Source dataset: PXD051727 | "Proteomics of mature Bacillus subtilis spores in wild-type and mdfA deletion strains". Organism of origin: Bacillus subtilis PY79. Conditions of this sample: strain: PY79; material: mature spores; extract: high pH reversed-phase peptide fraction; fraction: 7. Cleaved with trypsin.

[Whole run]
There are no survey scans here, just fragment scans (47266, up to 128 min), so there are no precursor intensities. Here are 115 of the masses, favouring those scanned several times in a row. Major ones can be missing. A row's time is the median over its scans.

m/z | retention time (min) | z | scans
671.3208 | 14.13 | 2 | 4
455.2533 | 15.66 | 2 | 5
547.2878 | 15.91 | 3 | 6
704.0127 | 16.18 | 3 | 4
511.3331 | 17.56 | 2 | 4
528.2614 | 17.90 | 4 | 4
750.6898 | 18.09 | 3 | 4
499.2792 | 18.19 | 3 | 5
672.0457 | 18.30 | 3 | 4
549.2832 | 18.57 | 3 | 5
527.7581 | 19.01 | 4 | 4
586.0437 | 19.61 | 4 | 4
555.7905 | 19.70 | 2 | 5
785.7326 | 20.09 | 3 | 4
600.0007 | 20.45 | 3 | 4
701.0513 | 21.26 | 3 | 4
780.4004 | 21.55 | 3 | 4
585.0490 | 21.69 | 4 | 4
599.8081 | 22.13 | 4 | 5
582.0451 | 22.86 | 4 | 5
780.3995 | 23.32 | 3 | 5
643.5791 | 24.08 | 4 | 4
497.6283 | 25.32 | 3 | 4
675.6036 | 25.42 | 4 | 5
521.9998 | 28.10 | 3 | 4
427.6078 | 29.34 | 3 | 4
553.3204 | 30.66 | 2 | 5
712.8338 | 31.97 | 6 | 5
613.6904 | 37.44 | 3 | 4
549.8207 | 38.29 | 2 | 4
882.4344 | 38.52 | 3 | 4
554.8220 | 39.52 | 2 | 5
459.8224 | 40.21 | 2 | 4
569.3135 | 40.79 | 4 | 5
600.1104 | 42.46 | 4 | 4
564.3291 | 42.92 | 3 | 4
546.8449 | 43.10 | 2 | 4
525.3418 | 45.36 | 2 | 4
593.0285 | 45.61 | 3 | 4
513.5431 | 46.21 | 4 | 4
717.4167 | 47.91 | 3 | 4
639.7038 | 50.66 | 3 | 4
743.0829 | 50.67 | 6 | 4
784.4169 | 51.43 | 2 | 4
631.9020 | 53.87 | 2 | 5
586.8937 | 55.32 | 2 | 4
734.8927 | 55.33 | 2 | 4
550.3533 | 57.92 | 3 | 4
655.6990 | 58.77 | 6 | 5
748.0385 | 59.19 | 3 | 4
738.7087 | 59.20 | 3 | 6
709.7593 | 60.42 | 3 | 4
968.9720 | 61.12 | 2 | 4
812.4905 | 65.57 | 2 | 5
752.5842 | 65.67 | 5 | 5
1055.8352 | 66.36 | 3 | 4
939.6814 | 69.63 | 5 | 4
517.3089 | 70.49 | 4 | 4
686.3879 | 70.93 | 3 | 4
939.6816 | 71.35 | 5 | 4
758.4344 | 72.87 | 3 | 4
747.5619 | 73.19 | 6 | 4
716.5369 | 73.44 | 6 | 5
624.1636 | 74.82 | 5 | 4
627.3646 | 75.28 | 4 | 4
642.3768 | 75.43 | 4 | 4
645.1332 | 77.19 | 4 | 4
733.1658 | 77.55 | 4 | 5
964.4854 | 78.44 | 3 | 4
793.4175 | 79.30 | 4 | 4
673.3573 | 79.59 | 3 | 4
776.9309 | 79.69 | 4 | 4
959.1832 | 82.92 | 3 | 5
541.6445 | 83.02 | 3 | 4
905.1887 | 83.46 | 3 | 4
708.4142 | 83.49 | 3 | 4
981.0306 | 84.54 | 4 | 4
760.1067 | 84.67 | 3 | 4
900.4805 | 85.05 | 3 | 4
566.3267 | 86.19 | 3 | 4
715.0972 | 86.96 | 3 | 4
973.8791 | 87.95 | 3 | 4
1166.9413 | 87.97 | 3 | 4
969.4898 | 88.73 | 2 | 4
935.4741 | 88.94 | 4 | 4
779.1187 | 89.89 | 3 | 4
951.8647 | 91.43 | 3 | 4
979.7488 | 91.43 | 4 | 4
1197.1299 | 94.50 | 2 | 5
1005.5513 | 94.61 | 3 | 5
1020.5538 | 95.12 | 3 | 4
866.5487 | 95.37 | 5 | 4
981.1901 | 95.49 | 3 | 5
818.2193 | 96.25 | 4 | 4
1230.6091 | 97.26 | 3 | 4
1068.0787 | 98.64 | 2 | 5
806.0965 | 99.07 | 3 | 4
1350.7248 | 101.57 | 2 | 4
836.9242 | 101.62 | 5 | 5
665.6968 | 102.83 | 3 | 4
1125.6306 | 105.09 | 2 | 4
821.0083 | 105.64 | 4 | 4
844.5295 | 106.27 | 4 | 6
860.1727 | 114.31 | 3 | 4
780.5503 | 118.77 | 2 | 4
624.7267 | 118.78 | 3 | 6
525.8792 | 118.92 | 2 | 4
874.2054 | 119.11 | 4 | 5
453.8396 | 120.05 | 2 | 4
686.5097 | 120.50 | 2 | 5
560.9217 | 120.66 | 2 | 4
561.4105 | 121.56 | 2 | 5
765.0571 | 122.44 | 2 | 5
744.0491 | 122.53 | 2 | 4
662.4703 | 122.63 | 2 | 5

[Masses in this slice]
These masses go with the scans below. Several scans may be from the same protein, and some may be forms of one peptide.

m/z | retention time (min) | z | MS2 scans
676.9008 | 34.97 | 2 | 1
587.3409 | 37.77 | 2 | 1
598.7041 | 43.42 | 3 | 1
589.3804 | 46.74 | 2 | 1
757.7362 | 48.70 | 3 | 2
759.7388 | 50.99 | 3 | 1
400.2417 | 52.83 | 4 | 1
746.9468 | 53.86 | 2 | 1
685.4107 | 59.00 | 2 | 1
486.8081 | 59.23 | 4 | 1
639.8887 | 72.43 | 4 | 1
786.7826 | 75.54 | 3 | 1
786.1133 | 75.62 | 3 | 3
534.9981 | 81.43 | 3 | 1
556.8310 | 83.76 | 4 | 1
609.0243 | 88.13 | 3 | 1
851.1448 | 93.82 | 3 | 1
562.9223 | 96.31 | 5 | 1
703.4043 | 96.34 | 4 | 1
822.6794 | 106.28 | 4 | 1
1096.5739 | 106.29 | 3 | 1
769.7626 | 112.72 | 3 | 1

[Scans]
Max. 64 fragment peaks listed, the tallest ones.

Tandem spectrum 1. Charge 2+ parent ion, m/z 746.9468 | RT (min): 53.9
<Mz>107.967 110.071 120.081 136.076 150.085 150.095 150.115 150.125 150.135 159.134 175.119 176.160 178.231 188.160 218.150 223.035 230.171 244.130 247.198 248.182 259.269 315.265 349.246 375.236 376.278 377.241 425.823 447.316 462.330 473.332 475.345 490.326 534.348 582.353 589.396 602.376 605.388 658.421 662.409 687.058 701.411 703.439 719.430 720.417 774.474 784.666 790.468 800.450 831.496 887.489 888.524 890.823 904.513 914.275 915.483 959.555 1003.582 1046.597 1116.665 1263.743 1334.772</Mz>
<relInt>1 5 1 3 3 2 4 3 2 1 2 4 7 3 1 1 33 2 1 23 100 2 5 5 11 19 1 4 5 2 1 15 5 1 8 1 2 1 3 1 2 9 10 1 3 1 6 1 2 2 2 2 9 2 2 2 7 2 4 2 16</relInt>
What each peak is: imm F (120.081), tag ion (230.171), a1 (349.246), y1 (376.278), b1 (377.241), y2 (447.316), a2 (462.330), b2 (490.326), y3 (534.348), b3 (589.396), y4 (605.388), y5 (662.409), b4 (703.439), y6 (719.430), b5 (774.474), y7 (790.468), b6 (831.496), y8-NH3 (887.489), b7 (888.524), y8 (904.513), b8 (959.555), y9 (1003.582), b9 (1046.597), y10 (1116.665)
Match: (tmt)-FIVNAGGASAK(tmt)
Estimated probability: 0.99

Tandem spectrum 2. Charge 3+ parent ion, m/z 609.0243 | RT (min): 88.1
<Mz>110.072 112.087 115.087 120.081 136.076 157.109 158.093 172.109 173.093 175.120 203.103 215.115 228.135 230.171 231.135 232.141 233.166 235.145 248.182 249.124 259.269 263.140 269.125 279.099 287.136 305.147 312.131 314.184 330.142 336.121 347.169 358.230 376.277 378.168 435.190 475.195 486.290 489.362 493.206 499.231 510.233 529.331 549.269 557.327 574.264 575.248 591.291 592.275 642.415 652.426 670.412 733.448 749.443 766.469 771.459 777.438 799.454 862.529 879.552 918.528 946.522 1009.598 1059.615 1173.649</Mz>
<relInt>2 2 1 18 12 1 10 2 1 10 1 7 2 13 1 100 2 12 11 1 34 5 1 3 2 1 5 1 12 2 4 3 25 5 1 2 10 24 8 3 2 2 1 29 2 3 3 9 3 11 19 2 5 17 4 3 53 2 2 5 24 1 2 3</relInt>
What each peak is: imm F (120.081), imm Y (136.076), int IN (228.135), tag ion (230.171), b1 (358.230), y1 (376.277), b2 (486.290), y2 (489.362), a3 (529.331), b3 (557.327), a4 (642.415), y3 (652.426), b4 (670.412), y4-NH3 (749.443), y4 (766.469), a5 (771.459), b5 (799.454), y5-NH3 (862.529), y5 (879.552), a6 (918.528), b6 (946.522), y6-NH3 (1009.598), b7 (1059.615), b8 (1173.649)
Match: (tmt)-QQAIEFINYLK(tmt)
Estimated probability: 0.99

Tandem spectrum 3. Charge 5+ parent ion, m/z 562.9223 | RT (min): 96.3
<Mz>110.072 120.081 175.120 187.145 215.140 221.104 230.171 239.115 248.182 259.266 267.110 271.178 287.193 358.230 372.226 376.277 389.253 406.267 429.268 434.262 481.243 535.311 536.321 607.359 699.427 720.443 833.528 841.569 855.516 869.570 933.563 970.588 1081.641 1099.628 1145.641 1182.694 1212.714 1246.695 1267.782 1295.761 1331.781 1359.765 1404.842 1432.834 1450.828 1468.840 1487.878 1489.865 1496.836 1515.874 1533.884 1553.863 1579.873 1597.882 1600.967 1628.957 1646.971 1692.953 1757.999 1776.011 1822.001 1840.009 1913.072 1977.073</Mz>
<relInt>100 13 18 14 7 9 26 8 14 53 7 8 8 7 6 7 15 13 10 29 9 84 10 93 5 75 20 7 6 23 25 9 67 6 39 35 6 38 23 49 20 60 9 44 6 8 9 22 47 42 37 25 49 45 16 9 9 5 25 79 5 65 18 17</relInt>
What each peak is: imm H (110.072), imm F (120.081), y1 (175.120), int TI-CO (187.145), int TI (215.140), int HT-H2O (221.104), tag ion (230.171), int HT (239.115), int EH (267.110), y2-NH3 (271.178), b1 (358.230), y3-NH3 (372.226), y3 (389.253), b2 (429.268), int HTLE (481.243), y4 (536.321), y5 (607.359), y6 (720.443), y7 (833.528), b4-CH4SO (869.570), b4 (933.563), y8 (970.588), b6-CH4SO (1081.641), y9 (1099.628), b6 (1145.641), b7-CH4SO (1182.694), y10 (1212.714), b7 (1246.695), y11-H2O (1295.761), a8 (1331.781), b8 (1359.765), b9-CH4SO (1432.834), y12 (1450.828), a9 (1468.840), b9 (1496.836), b10-CH4SO (1533.884), b10-H2O (1579.873), b10 (1597.882), b11-CH4SO (1646.971), b11-H2O (1692.953), b12-CH4SO (1776.011), b12-H2O (1822.001), b12 (1840.009), b13-CH4SO (1913.072), b13 (1977.073)
Match: (tmt)-QAM(ox)K(tmt)PDTIHTLEHLLAFTIR as its M+1 isotope
Estimated probability: 0.99

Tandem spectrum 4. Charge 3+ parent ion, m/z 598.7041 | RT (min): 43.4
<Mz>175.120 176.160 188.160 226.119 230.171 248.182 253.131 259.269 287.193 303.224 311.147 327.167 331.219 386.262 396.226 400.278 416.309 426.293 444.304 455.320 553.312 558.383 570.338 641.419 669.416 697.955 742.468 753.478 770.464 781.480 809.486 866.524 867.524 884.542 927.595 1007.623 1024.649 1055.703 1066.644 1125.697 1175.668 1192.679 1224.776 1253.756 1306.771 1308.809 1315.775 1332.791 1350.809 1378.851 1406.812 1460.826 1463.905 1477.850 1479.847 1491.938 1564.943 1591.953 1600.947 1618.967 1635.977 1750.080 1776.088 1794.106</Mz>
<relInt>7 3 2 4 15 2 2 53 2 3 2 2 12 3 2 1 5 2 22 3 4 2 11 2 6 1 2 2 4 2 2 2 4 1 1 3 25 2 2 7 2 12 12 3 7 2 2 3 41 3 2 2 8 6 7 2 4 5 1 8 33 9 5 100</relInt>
What each peak is: y1 (175.120), tag ion (230.171), a1 (303.224), int PQT (327.167), b1 (331.219), int PGLQ (396.226), a2 (416.309), b2-H2O (426.293), b2 (444.304), y5-NH3 (553.312), y5 (570.338), a4 (641.419), b4 (669.416), a5 (742.468), b5 (770.464), int PQTPK(tmt) (781.480), b6 (867.524), y6 (927.595), y7-NH3 (1007.623), y7 (1024.649), y8 (1125.697), b7 (1224.776), y9 (1253.756), y10-H2O (1332.791), y10 (1350.809), b9 (1378.851), y11 (1463.905), b10 (1491.938), p (1794.106)
Match: (tmt)-TLPQTPK(tmt)PGLQR
Estimated probability: 0.99

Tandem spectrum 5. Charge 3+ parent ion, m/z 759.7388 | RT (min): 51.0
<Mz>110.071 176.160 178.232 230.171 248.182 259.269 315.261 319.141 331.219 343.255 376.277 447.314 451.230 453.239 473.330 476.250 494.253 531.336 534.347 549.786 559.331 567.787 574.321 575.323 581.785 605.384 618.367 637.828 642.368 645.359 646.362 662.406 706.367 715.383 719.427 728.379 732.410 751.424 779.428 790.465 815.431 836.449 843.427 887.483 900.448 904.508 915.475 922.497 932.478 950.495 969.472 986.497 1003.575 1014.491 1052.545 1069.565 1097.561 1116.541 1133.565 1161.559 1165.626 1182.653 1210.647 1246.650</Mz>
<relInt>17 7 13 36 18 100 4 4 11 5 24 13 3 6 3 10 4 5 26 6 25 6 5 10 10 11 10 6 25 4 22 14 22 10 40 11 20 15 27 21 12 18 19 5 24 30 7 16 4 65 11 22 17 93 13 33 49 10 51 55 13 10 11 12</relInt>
Against scan 1, the neutral mass is about 784.32 Da heavier. The peaks in common include that scan's y2, y3, y4, y5, y6, y7, y8 and y9. Shifted by that mass: scan 1's b1 to 1161.559 (b8 here).
What each peak is: imm H (110.071), tag ion (230.171), a1 (315.261), int GNF (319.141), b1 (343.255), y1 (376.277), y2 (447.314), a3 (531.336), y3 (534.347), b3 (559.331), y4 (605.384), b9(2+) (637.828), b4-CH4SO (642.368), y5 (662.406), b4 (706.367), y6 (719.427), b5-CH4SO (779.428), y7 (790.465), a5 (815.431), b6-CH4SO (836.449), b5 (843.427), y8-NH3 (887.483), b6 (900.448), y8 (904.508), b7-CH4SO (950.495), a7 (986.497), y9 (1003.575), b7 (1014.491), b8-CH4SO (1097.561), a8 (1133.565), b8 (1161.559), b9-CH4SO (1210.647)
Match: (tmt)-ISEM(ox)HGNFIVNAGGASAK(tmt)
Estimated probability: 0.99

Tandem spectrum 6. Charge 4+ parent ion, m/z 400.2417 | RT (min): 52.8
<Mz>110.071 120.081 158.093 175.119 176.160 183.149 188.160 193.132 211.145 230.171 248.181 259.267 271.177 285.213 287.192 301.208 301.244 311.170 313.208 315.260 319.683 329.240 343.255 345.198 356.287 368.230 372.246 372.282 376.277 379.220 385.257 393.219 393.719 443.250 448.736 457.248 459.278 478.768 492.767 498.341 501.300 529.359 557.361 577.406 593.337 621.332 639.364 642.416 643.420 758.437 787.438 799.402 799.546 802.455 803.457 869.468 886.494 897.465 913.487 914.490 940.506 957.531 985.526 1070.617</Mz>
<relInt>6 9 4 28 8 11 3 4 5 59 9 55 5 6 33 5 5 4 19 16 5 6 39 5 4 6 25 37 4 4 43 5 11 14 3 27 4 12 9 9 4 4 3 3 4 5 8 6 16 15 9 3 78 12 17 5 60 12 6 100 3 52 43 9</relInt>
What each peak is: imm H (110.071), imm F (120.081), y1-NH3 (158.093), y1 (175.119), y3(2+) (193.132), tag ion (230.171), y2-NH3 (271.177), b3-NH3(2+) (311.170), b3(2+) (319.683), b1 (345.198), y3-NH3 (368.230), y3 (385.257), b4(2+) (393.219), b4(2+)+i (393.719), b5-NH3(2+) (448.736), b5(2+) (457.248), b6(2+) (492.767), y4 (498.341), b2 (501.300), b3-NH3 (621.332), b5 (913.487), b5+i (914.490)
Match: (tmt)-DRHFQAILPLR as its M+3 isotope
Estimated probability: 0.99

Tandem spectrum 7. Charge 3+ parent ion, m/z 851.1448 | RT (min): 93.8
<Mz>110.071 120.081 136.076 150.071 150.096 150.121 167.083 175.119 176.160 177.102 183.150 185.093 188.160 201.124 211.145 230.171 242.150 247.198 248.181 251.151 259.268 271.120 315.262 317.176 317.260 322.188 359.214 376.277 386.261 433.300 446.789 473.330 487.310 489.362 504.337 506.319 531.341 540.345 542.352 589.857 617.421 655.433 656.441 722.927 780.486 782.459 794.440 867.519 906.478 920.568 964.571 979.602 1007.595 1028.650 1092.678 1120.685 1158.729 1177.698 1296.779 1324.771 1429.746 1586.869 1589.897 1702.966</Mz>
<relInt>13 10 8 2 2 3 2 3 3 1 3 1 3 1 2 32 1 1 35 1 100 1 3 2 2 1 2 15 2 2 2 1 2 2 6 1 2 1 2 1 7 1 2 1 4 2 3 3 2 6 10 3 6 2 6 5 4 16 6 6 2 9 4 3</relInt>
What each peak is: imm F (120.081), imm Y (136.076), tag ion (230.171), b1 (359.214), y1 (376.277), y2-NH3 (487.310), y2 (504.337), y3 (617.421), y4 (780.486), y5 (867.519), b4 (920.568), y6 (964.571), a5 (979.602), b5 (1007.595), b6 (1120.685), b7 (1177.698), a8 (1296.779), b8 (1324.771), b10 (1586.869)
Match: (tmt)-EK(tmt)GFSLGFFDPSYLQK(tmt) as its M+1 isotope
Estimated probability: 0.99

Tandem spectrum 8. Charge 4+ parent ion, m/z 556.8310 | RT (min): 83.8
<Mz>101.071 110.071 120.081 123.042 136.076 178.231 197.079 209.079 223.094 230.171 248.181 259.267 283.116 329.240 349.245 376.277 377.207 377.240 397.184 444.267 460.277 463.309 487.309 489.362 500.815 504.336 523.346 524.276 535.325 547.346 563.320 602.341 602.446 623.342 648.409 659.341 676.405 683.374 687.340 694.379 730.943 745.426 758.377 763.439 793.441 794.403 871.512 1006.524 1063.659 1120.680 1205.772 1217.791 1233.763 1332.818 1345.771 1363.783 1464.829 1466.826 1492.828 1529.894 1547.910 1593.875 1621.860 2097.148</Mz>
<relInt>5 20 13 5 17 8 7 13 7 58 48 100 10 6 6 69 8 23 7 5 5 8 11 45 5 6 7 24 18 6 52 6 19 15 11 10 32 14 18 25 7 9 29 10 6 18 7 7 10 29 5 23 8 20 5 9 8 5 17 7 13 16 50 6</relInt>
What each peak is: imm Q (101.071), imm F (120.081), tag ion (230.171), a1 (349.245), y1 (376.277), b1 (377.240), int K(tmt)E (487.309), y2 (489.362), a2 (535.325), b2 (563.320), int DK(tmt)E (602.341), y3 (602.446), a3 (648.409), b3 (676.405), y8(2+) (730.943), b4-H2O (745.426), b4 (763.439), b6 (1006.524), y6 (1217.791), y7 (1332.818), b7-H2O (1345.771), b7 (1363.783), a8 (1464.829), b8 (1492.828), y9-H2O (1529.894), y9 (1547.910), a9 (1593.875), b9 (1621.860)
Match: (tmt)-FWLSQDK(tmt)EELLK(tmt) as its M+1 isotope
Estimated probability: 0.99

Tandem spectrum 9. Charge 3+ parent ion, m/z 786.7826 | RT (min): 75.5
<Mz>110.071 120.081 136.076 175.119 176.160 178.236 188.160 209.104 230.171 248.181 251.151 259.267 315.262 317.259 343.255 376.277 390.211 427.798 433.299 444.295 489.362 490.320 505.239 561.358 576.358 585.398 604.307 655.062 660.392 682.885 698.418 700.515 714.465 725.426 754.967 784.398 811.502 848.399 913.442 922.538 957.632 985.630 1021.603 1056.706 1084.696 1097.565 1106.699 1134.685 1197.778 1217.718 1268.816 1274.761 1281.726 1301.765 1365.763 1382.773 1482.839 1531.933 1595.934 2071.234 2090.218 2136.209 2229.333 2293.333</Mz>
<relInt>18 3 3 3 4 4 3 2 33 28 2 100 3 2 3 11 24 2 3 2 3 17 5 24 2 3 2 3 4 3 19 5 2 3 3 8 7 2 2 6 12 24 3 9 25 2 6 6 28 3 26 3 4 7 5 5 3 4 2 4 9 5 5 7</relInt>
What each peak is: nothing assigned
Match: unknown

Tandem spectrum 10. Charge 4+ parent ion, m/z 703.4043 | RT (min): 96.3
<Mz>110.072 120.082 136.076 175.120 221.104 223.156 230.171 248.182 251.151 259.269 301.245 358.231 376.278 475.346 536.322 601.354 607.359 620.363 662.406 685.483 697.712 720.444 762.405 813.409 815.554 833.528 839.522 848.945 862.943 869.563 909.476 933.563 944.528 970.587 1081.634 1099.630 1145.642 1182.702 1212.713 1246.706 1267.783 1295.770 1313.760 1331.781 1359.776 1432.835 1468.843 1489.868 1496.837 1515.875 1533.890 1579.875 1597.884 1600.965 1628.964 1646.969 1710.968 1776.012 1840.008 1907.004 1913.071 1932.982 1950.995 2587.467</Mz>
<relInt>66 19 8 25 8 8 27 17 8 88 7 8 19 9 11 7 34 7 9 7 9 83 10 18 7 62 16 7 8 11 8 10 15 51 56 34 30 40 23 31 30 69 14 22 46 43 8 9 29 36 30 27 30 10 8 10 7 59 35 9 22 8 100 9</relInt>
What each peak is: imm H (110.072), imm F (120.082), y1 (175.120), int IH-CO (223.156), tag ion (230.171), int IH (251.151), b1 (358.231), y4 (536.322), y5 (607.359), y6 (720.444), y7 (833.528), b4-CH4SO (869.563), b4 (933.563), y8 (970.587), y9 (1099.630), b6 (1145.642), y10 (1212.713), b8-CH4SO (1295.770), y11 (1313.760), a8 (1331.781), b8 (1359.776), b9-CH4SO (1432.835), a9 (1468.843), b9 (1496.837), b10-CH4SO (1533.890), b10-H2O (1579.875), b10 (1597.884), b11-CH4SO (1646.969), b11 (1710.968), b12-CH4SO (1776.012), b12 (1840.008), b13-CH4SO (1913.071)
Match: (tmt)-QAM(ox)K(tmt)PDTIHTLEHLLAFTIR as its M+1 isotope
Estimated probability: 0.99

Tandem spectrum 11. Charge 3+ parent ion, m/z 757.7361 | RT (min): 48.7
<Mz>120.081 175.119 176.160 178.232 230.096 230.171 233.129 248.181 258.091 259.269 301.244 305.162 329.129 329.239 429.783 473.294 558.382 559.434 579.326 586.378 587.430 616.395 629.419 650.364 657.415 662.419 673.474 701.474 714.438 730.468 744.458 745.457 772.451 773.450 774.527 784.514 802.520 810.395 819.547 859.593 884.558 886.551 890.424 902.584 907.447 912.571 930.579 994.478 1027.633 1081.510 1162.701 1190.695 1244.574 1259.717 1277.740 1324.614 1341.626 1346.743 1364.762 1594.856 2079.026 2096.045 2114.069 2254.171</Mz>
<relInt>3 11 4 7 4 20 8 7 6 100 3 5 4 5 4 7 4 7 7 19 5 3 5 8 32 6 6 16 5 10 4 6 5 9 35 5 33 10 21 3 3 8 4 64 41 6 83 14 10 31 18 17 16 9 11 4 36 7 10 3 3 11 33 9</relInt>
What each peak is: imm F (120.081), y1 (175.119), int PC(cam)-CO (230.096), tag ion (230.171), int PC(cam) (258.091), y2-NH3 (305.162), int PC(cam)A (329.129), a1 (559.434), y5 (579.326), b1 (587.430), y6 (650.364), a2 (673.474), b2 (701.474), a3 (774.527), b3-H2O (784.514), b3 (802.520), y7 (810.395), y8-NH3 (890.424), a4 (902.584), y8 (907.447), b4-H2O (912.571), b4 (930.579), y9 (994.478), b5 (1027.633), y10 (1081.510), a6 (1162.701), b6 (1190.695), y11 (1244.574), b7-H2O (1259.717), b7 (1277.740), y12 (1341.626), b8-H2O (1346.743), b8 (1364.762)
Match: (tmt)-K(tmt)NTQPYSSPC(cam)AGSIFR
Estimated probability: 0.99

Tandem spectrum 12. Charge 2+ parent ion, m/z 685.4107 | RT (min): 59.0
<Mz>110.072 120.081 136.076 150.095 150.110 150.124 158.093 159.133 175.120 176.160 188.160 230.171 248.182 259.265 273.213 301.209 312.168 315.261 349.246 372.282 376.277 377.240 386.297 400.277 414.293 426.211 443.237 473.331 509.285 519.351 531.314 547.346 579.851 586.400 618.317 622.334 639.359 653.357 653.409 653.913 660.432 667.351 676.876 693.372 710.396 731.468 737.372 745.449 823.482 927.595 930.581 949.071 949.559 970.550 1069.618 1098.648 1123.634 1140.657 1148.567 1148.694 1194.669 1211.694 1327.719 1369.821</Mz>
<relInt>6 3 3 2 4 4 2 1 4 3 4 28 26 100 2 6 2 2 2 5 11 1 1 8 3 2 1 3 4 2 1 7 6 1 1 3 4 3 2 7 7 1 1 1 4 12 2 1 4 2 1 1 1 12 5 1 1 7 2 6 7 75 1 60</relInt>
What each peak is: nothing assigned
Match: no peptide assigned

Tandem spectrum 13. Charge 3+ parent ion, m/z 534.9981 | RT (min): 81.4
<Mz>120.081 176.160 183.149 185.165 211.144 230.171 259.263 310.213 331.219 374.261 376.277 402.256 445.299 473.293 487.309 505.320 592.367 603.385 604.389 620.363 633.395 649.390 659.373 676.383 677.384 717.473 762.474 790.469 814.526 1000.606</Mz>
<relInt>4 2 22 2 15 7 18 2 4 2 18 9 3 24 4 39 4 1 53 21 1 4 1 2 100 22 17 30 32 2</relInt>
What each peak is: nothing assigned
Match: unknown
Seems to contain ions of: (tmt)-TAAFGIPLVEK(tmt), charge 3, m/z 535.33; its peaks: y1 (376.277), b2 (402.256), b3 (473.293), y2 (505.320), y3 (604.389), b4 (620.363), b5 (677.384), y4 (717.473), b6 (790.469), y5 (814.526), b8 (1000.606)

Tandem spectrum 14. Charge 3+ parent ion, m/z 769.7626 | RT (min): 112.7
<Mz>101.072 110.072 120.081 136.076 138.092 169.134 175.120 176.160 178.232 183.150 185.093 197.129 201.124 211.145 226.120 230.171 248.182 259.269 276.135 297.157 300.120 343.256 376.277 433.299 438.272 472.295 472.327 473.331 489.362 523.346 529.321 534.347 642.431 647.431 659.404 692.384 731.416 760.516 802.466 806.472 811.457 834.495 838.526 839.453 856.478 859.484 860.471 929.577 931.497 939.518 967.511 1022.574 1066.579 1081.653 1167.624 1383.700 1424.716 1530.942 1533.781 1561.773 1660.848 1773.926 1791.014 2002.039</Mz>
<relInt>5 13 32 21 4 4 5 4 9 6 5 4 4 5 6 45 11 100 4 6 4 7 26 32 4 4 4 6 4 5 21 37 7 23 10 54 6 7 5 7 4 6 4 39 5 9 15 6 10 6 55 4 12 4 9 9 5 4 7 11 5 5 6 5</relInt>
What each peak is: imm Q (101.072), imm F (120.081), imm Y (136.076), int VT (201.124), tag ion (230.171), int FQ (276.135), b1 (343.256), y1 (376.277), y2 (433.299), b3 (529.321), y3 (534.347), y4 (647.431), b4 (692.384), y5 (760.516), a5 (811.457), b5 (839.453), a6 (939.518), b6 (967.511), b7 (1066.579), b8 (1167.624), b10 (1383.700)
Match: (tmt)-LADYFQVTTDYLLTGK(tmt) as its M+1 isotope
Estimated probability: 0.99

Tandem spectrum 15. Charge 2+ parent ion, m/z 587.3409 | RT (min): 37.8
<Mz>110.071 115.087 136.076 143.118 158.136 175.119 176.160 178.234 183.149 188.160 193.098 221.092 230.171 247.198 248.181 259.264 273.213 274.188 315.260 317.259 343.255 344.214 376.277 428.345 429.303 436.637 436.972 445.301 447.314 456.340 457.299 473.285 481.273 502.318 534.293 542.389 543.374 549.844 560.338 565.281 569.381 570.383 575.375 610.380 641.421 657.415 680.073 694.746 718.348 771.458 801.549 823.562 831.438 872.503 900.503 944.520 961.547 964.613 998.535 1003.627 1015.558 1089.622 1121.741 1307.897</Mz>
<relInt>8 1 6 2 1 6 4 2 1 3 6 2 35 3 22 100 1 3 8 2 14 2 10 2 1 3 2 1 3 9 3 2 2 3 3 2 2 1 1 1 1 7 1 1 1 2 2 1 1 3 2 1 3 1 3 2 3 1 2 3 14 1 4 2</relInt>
What each peak is: y1 (175.119), tag ion (230.171), y2 (274.188), a1 (315.260), b1 (343.255), a2 (428.345), b2 (456.340), b3 (543.374), b4 (657.415), y6 (718.348), b5 (771.458), y7 (831.438), a6 (872.503), b6 (900.503)
Match: (tmt)-ILSNNEVR
Estimated probability: 0.99

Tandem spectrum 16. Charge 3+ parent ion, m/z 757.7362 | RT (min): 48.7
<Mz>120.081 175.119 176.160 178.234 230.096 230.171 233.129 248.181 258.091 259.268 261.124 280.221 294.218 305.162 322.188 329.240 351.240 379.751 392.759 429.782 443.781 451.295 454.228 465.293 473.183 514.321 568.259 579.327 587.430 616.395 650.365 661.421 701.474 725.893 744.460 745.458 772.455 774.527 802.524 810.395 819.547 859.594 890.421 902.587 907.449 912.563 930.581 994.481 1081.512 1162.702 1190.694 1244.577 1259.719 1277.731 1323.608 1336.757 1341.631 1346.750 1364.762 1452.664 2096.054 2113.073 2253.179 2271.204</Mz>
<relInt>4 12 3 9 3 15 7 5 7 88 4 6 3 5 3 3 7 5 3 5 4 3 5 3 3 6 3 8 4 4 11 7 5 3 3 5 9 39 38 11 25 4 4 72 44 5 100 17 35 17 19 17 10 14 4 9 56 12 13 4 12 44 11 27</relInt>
Same precursor as scan 11 and at about the same time. Recurring here: that scan's y5, y6, y7, y8, y9, y10, y11 and y12.
What each peak is: imm F (120.081), y1 (175.119), int PC(cam)-CO (230.096), tag ion (230.171), int PY-CO (233.129), int PC(cam) (258.091), int PY (261.124), b1(2+) (294.218), y2-NH3 (305.162), y2 (322.188), b2(2+) (351.240), b3-H2O(2+) (392.759), y8(2+) (454.228), int PC(cam)AGS (473.183), b5(2+) (514.321), y5 (579.327), b1 (587.430), y6 (650.365), b2 (701.474), a3 (774.527), b3 (802.524), y7 (810.395), y8-NH3 (890.421), a4 (902.587), y8 (907.449), b4-H2O (912.563), b4 (930.581), y9 (994.481), y10 (1081.512), a6 (1162.702), b6 (1190.694), y11 (1244.577), b7-H2O (1259.719), b7 (1277.731), y12-H2O (1323.608), y12 (1341.631), b8-H2O (1346.750), b8 (1364.762), y13-NH3 (1452.664), p (2271.204)
Match: (tmt)-K(tmt)NTQPYSSPC(cam)AGSIFR
Estimated probability: 0.99

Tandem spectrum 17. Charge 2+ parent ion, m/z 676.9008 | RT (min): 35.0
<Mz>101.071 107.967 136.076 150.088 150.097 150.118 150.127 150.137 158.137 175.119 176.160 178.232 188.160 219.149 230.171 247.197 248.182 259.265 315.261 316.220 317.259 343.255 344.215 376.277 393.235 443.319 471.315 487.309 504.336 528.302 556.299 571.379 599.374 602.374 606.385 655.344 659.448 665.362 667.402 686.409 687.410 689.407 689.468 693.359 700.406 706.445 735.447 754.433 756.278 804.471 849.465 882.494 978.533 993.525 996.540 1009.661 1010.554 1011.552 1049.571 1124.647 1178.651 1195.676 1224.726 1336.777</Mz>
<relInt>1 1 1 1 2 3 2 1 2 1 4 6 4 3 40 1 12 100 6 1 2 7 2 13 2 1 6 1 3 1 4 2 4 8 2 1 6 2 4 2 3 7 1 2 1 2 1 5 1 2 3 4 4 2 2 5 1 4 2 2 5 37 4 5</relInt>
What each peak is: imm Q (101.071), imm Y (136.076), tag ion (230.171), a1 (315.261), b1 (343.255), y1 (376.277), a2 (443.319), b2 (471.315), y2-NH3 (487.309), y2 (504.336), a3 (571.379), b3 (599.374), y3 (667.402), b4 (686.409), y4 (754.433), b5 (849.465), y5 (882.494), y6-NH3 (993.525), y6 (1010.554)
Match: (tmt)-LQQSYQK(tmt)
Estimated probability: 0.99

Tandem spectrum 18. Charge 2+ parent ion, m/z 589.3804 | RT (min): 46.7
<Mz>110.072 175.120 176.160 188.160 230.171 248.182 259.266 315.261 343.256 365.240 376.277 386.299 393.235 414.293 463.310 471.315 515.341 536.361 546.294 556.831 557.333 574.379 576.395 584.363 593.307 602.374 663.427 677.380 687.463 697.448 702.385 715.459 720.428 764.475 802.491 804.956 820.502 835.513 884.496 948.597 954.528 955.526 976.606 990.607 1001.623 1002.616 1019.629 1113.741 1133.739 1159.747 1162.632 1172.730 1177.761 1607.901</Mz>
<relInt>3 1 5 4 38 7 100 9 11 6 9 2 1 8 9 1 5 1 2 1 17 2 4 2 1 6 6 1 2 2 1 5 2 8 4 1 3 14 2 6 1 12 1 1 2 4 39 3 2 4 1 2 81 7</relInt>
What each peak is: tag ion (230.171), a1 (315.261), b1 (343.256), y1 (376.277), a2 (386.299), b2 (414.293), y2 (463.310), b3 (515.341), a4 (574.379), y3 (576.395), b4-H2O (584.363), b4 (602.374), y4 (663.427), a5 (687.463), b5-H2O (697.448), b5 (715.459), y5 (764.475), b6 (802.491), y6 (835.513), p (1177.761)
Match: (tmt)-LATSLSK(tmt)
Estimated probability: 0.99

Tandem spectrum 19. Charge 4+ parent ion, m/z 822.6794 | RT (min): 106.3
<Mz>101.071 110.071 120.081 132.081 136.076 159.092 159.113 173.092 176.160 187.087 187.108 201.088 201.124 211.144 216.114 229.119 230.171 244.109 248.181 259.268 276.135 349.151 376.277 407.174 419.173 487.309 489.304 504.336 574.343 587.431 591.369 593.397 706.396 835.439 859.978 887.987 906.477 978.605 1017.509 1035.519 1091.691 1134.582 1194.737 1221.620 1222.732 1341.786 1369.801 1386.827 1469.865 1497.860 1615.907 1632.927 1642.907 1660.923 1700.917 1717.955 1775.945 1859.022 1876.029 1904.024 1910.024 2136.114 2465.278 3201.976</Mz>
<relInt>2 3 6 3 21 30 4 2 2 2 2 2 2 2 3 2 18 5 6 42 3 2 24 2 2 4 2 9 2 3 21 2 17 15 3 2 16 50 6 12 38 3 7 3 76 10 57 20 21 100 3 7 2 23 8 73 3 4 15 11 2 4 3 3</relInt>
What each peak is: imm Q (101.071), imm F (120.081), imm Y (136.076), imm W (159.092), int SV-CO (159.113), int EA-CO (173.092), int SV (187.108), int EA (201.088), int DL-CO (201.124), int GW-CO (216.114), int DL (229.119), tag ion (230.171), int GW (244.109), int FQ (276.135), int QYG (349.151), y1 (376.277), int MFQ (407.174), y2-NH3 (487.309), y2 (504.336), y3-NH3 (574.343), b1 (587.431), y3 (591.369), y4 (706.396), y5 (835.439), y6 (906.477), b4 (978.605), y7-H2O (1017.509), y7 (1035.519), b5 (1091.691), y8 (1134.582), a6 (1194.737), y9 (1221.620), b6 (1222.732), b7 (1369.801), a8 (1469.865), b8 (1497.860), a9 (1632.927), b9-H2O (1642.907), b9 (1660.923), b10-NH3 (1700.917), b10 (1717.955), a11 (1876.029), b11 (1904.024), b13-H2O (2136.114)
Match: (tmt)-K(tmt)LYDLMFQYGWYSVEAEDSQK(tmt)
Estimated probability: 0.99

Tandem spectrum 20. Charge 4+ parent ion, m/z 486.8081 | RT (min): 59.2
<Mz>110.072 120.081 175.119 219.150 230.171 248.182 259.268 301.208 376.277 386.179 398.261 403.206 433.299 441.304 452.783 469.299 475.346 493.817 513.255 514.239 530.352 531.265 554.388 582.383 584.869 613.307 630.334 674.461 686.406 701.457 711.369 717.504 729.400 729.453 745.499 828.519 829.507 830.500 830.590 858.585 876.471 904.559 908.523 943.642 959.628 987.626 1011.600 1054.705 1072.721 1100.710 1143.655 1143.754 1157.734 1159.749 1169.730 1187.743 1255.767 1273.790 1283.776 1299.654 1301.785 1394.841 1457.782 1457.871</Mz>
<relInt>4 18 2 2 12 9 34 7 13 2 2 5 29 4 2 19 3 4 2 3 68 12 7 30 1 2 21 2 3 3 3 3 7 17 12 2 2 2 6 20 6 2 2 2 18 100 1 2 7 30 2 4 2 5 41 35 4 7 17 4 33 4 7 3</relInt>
What each peak is: tag ion (230.171), y1 (376.277), y2 (433.299), y3 (530.352), b2 (674.461), a3 (717.504), b3 (745.499), a4 (830.590), b4 (858.585), a5 (959.628), b5 (987.626), a6 (1072.721), b6 (1100.710), a7 (1159.749), b7-H2O (1169.730), b7 (1187.743), a8 (1273.790), b8-H2O (1283.776), b8 (1301.785)
Match: (tmt)-K(tmt)SALEISNLPGK(tmt)
Estimated probability: 0.99
Probable co-eluting peptide: (tmt)-APAIFVVQNNR, charge 3, m/z 486.62; its peaks: y1 (175.119), b2 (398.261), y3 (403.206), b3 (469.299), y4 (531.265), b4 (582.383), y5 (630.334), y6 (729.400), b5 (729.453), b6 (828.519), y7 (876.471)

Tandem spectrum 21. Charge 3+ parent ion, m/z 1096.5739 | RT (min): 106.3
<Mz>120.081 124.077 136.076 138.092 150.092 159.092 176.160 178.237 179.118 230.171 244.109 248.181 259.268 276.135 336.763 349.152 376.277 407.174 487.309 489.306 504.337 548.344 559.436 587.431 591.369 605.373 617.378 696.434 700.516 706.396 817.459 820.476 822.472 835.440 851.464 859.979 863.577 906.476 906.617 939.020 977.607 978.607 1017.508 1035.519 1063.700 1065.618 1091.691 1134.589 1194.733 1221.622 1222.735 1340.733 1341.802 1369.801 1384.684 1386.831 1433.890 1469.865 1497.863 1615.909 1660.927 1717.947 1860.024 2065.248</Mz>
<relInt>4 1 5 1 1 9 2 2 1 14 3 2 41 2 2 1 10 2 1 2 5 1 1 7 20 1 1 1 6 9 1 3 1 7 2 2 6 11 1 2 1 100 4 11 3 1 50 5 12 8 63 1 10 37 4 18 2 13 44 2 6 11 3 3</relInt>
Same neutral mass as scan 19, at another charge and at about the same time. The peaks in common include that scan's y2, y3, y4, y5, y6, y7, y8 and y9.
What each peak is: imm F (120.081), imm Y (136.076), imm W (159.092), tag ion (230.171), int GW (244.109), int FQ (276.135), int QYG (349.152), y1 (376.277), int MFQ (407.174), y2-NH3 (487.309), y2 (504.337), a1 (559.436), b1 (587.431), y3 (591.369), b2 (700.516), y4 (706.396), y5 (835.440), b3 (863.577), y6 (906.476), b4 (978.607), y7-H2O (1017.508), y7 (1035.519), a5 (1063.700), b5 (1091.691), y8 (1134.589), a6 (1194.733), y9 (1221.622), b6 (1222.735), a7 (1341.802), b7 (1369.801), y10 (1384.684), a8 (1469.865), b8 (1497.863), b9 (1660.927), b10 (1717.947)
Match: (tmt)-K(tmt)LYDLMFQYGWYSVEAEDSQK(tmt)
Estimated probability: 0.90

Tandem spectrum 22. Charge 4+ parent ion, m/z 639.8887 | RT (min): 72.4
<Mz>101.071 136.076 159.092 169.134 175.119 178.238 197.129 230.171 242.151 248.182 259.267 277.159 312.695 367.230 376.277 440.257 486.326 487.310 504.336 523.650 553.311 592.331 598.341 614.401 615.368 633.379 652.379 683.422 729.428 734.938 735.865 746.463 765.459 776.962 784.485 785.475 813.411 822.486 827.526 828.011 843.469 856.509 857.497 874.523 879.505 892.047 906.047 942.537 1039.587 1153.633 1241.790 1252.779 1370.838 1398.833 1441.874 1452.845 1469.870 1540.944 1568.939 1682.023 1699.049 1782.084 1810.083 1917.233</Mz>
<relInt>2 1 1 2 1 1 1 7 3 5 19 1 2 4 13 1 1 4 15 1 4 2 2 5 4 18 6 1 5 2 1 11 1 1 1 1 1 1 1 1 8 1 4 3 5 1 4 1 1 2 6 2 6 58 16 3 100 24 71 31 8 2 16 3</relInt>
What each peak is: imm Q (101.071), tag ion (230.171), int LQ (242.151), y1 (376.277), y2-H2O (486.326), y2-NH3 (487.310), y2 (504.336), b10(3+) (523.650), y3-H2O (615.368), y3 (633.379), y4 (746.463), y5-H2O (856.509), y5-NH3 (857.497), y5 (874.523), a8 (1370.838), b8 (1398.833), a9 (1441.874), b9-NH3 (1452.845), b9 (1469.870), a10 (1540.944), b10 (1568.939), b11 (1682.023), a12 (1782.084), b12 (1810.083)
Match: (tmt)-K(tmt)RPGVC(cam)LEAVLQLEQK(tmt) as its M+1 isotope
Estimated probability: 0.99

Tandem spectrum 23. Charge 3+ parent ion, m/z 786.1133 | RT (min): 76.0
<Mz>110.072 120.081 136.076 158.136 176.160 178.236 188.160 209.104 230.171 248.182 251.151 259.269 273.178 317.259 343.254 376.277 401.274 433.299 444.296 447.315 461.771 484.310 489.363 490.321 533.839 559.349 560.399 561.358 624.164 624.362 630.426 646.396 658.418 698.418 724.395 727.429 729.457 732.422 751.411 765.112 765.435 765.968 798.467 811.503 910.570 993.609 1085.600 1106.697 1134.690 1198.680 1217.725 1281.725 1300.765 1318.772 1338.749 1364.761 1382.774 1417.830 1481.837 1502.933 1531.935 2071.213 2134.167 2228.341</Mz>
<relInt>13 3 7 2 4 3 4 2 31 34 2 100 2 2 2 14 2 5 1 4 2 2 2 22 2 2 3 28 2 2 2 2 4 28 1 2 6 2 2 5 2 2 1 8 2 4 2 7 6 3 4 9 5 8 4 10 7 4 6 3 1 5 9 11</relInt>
What each peak is: imm H (110.072), tag ion (230.171), y1 (376.277), y2 (433.299), y3 (490.321), y4 (561.358), y5 (698.418), y6 (811.503), y7 (910.570), y8-H2O (993.609), b8 (1085.600), b9-CH4SO (1134.690), b9 (1198.680), b10-CH4SO (1281.725), b11-CH4SO (1382.774), y12-H2O (1481.837)
Match: (tmt)-M(ox)GRPAVEVIM(ox)TVLHAGGK(tmt)
Estimated probability: 0.99

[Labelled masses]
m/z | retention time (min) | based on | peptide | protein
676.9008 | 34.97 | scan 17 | (tmt)-LQQSYQK(tmt) | yusN
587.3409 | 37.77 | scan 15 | (tmt)-ILSNNEVR | gyrB
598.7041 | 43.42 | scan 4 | (tmt)-TLPQTPK(tmt)PGLQR | gyrB
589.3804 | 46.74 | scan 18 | (tmt)-LATSLSK(tmt) | murB
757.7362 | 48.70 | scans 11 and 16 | (tmt)-K(tmt)NTQPYSSPC(cam)AGSIFR | murB
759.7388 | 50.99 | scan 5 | (tmt)-ISEM(ox)HGNFIVNAGGASAK(tmt) | murB
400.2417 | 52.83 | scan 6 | (tmt)-DRHFQAILPLR as its M+3 isotope | gyrB
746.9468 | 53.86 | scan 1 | (tmt)-FIVNAGGASAK(tmt) | murB
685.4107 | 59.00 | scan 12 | not assigned | -
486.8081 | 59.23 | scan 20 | (tmt)-K(tmt)SALEISNLPGK(tmt) | gyrB
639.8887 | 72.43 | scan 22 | (tmt)-K(tmt)RPGVC(cam)LEAVLQLEQK(tmt) as its M+1 isotope | murB
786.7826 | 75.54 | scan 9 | not assigned | -
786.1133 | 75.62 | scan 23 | (tmt)-M(ox)GRPAVEVIM(ox)TVLHAGGK(tmt) | gyrB
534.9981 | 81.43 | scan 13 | not assigned | -
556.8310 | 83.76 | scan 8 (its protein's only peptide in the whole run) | (tmt)-FWLSQDK(tmt)EELLK(tmt) as its M+1 isotope | luxS (rests on one peptide)
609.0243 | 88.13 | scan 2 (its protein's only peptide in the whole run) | (tmt)-QQAIEFINYLK(tmt) | xre (rests on one peptide)
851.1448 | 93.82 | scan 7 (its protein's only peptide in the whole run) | (tmt)-EK(tmt)GFSLGFFDPSYLQK(tmt) as its M+1 isotope | mprF (rests on one peptide)
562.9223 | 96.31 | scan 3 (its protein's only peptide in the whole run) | (tmt)-QAM(ox)K(tmt)PDTIHTLEHLLAFTIR as its M+1 isotope | luxS (rests on one peptide)
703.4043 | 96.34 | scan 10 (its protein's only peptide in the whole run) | (tmt)-QAM(ox)K(tmt)PDTIHTLEHLLAFTIR as its M+1 isotope | luxS (rests on one peptide)
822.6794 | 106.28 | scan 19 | (tmt)-K(tmt)LYDLMFQYGWYSVEAEDSQK(tmt) | yusN
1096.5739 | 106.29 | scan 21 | (tmt)-K(tmt)LYDLMFQYGWYSVEAEDSQK(tmt) | yusN
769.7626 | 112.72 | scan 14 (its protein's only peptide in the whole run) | (tmt)-LADYFQVTTDYLLTGK(tmt) as its M+1 isotope | xre (rests on one peptide)

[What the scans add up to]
- Scans 1, 5, 11, 16, 18 and 22: 5 peptides of UDP-N-acetylenolpyruvoylglucosamine reductase (murB, P18579). These scans cover residues 108-114, 181-196, 213-228 and 254-271 of its 303 residues.
- Scans 2 and 14: 2 peptides of HTH-type transcriptional regulator Xre (xre, P23789). These scans cover residues 47-62 and 92-102 of its 113 residues.
- Scans 3, 8 and 10: 2 peptides of S-ribosylhomocysteine lyase (luxS, O34667). These scans cover residues 46-65 and 143-154 of its 157 residues.
- Scans 4, 6, 15, 20 and 23: 5 peptides of DNA gyrase subunit B (gyrB, P05652). These scans cover residues 88-105, 399-410, 441-451, 465-472 and 561-572 of its 638 residues.
- Scans 17, 19 and 21: 2 peptides of Uncharacterized protein YusN (yusN, O32180). These scans cover residues 70-97 of its 110 residues.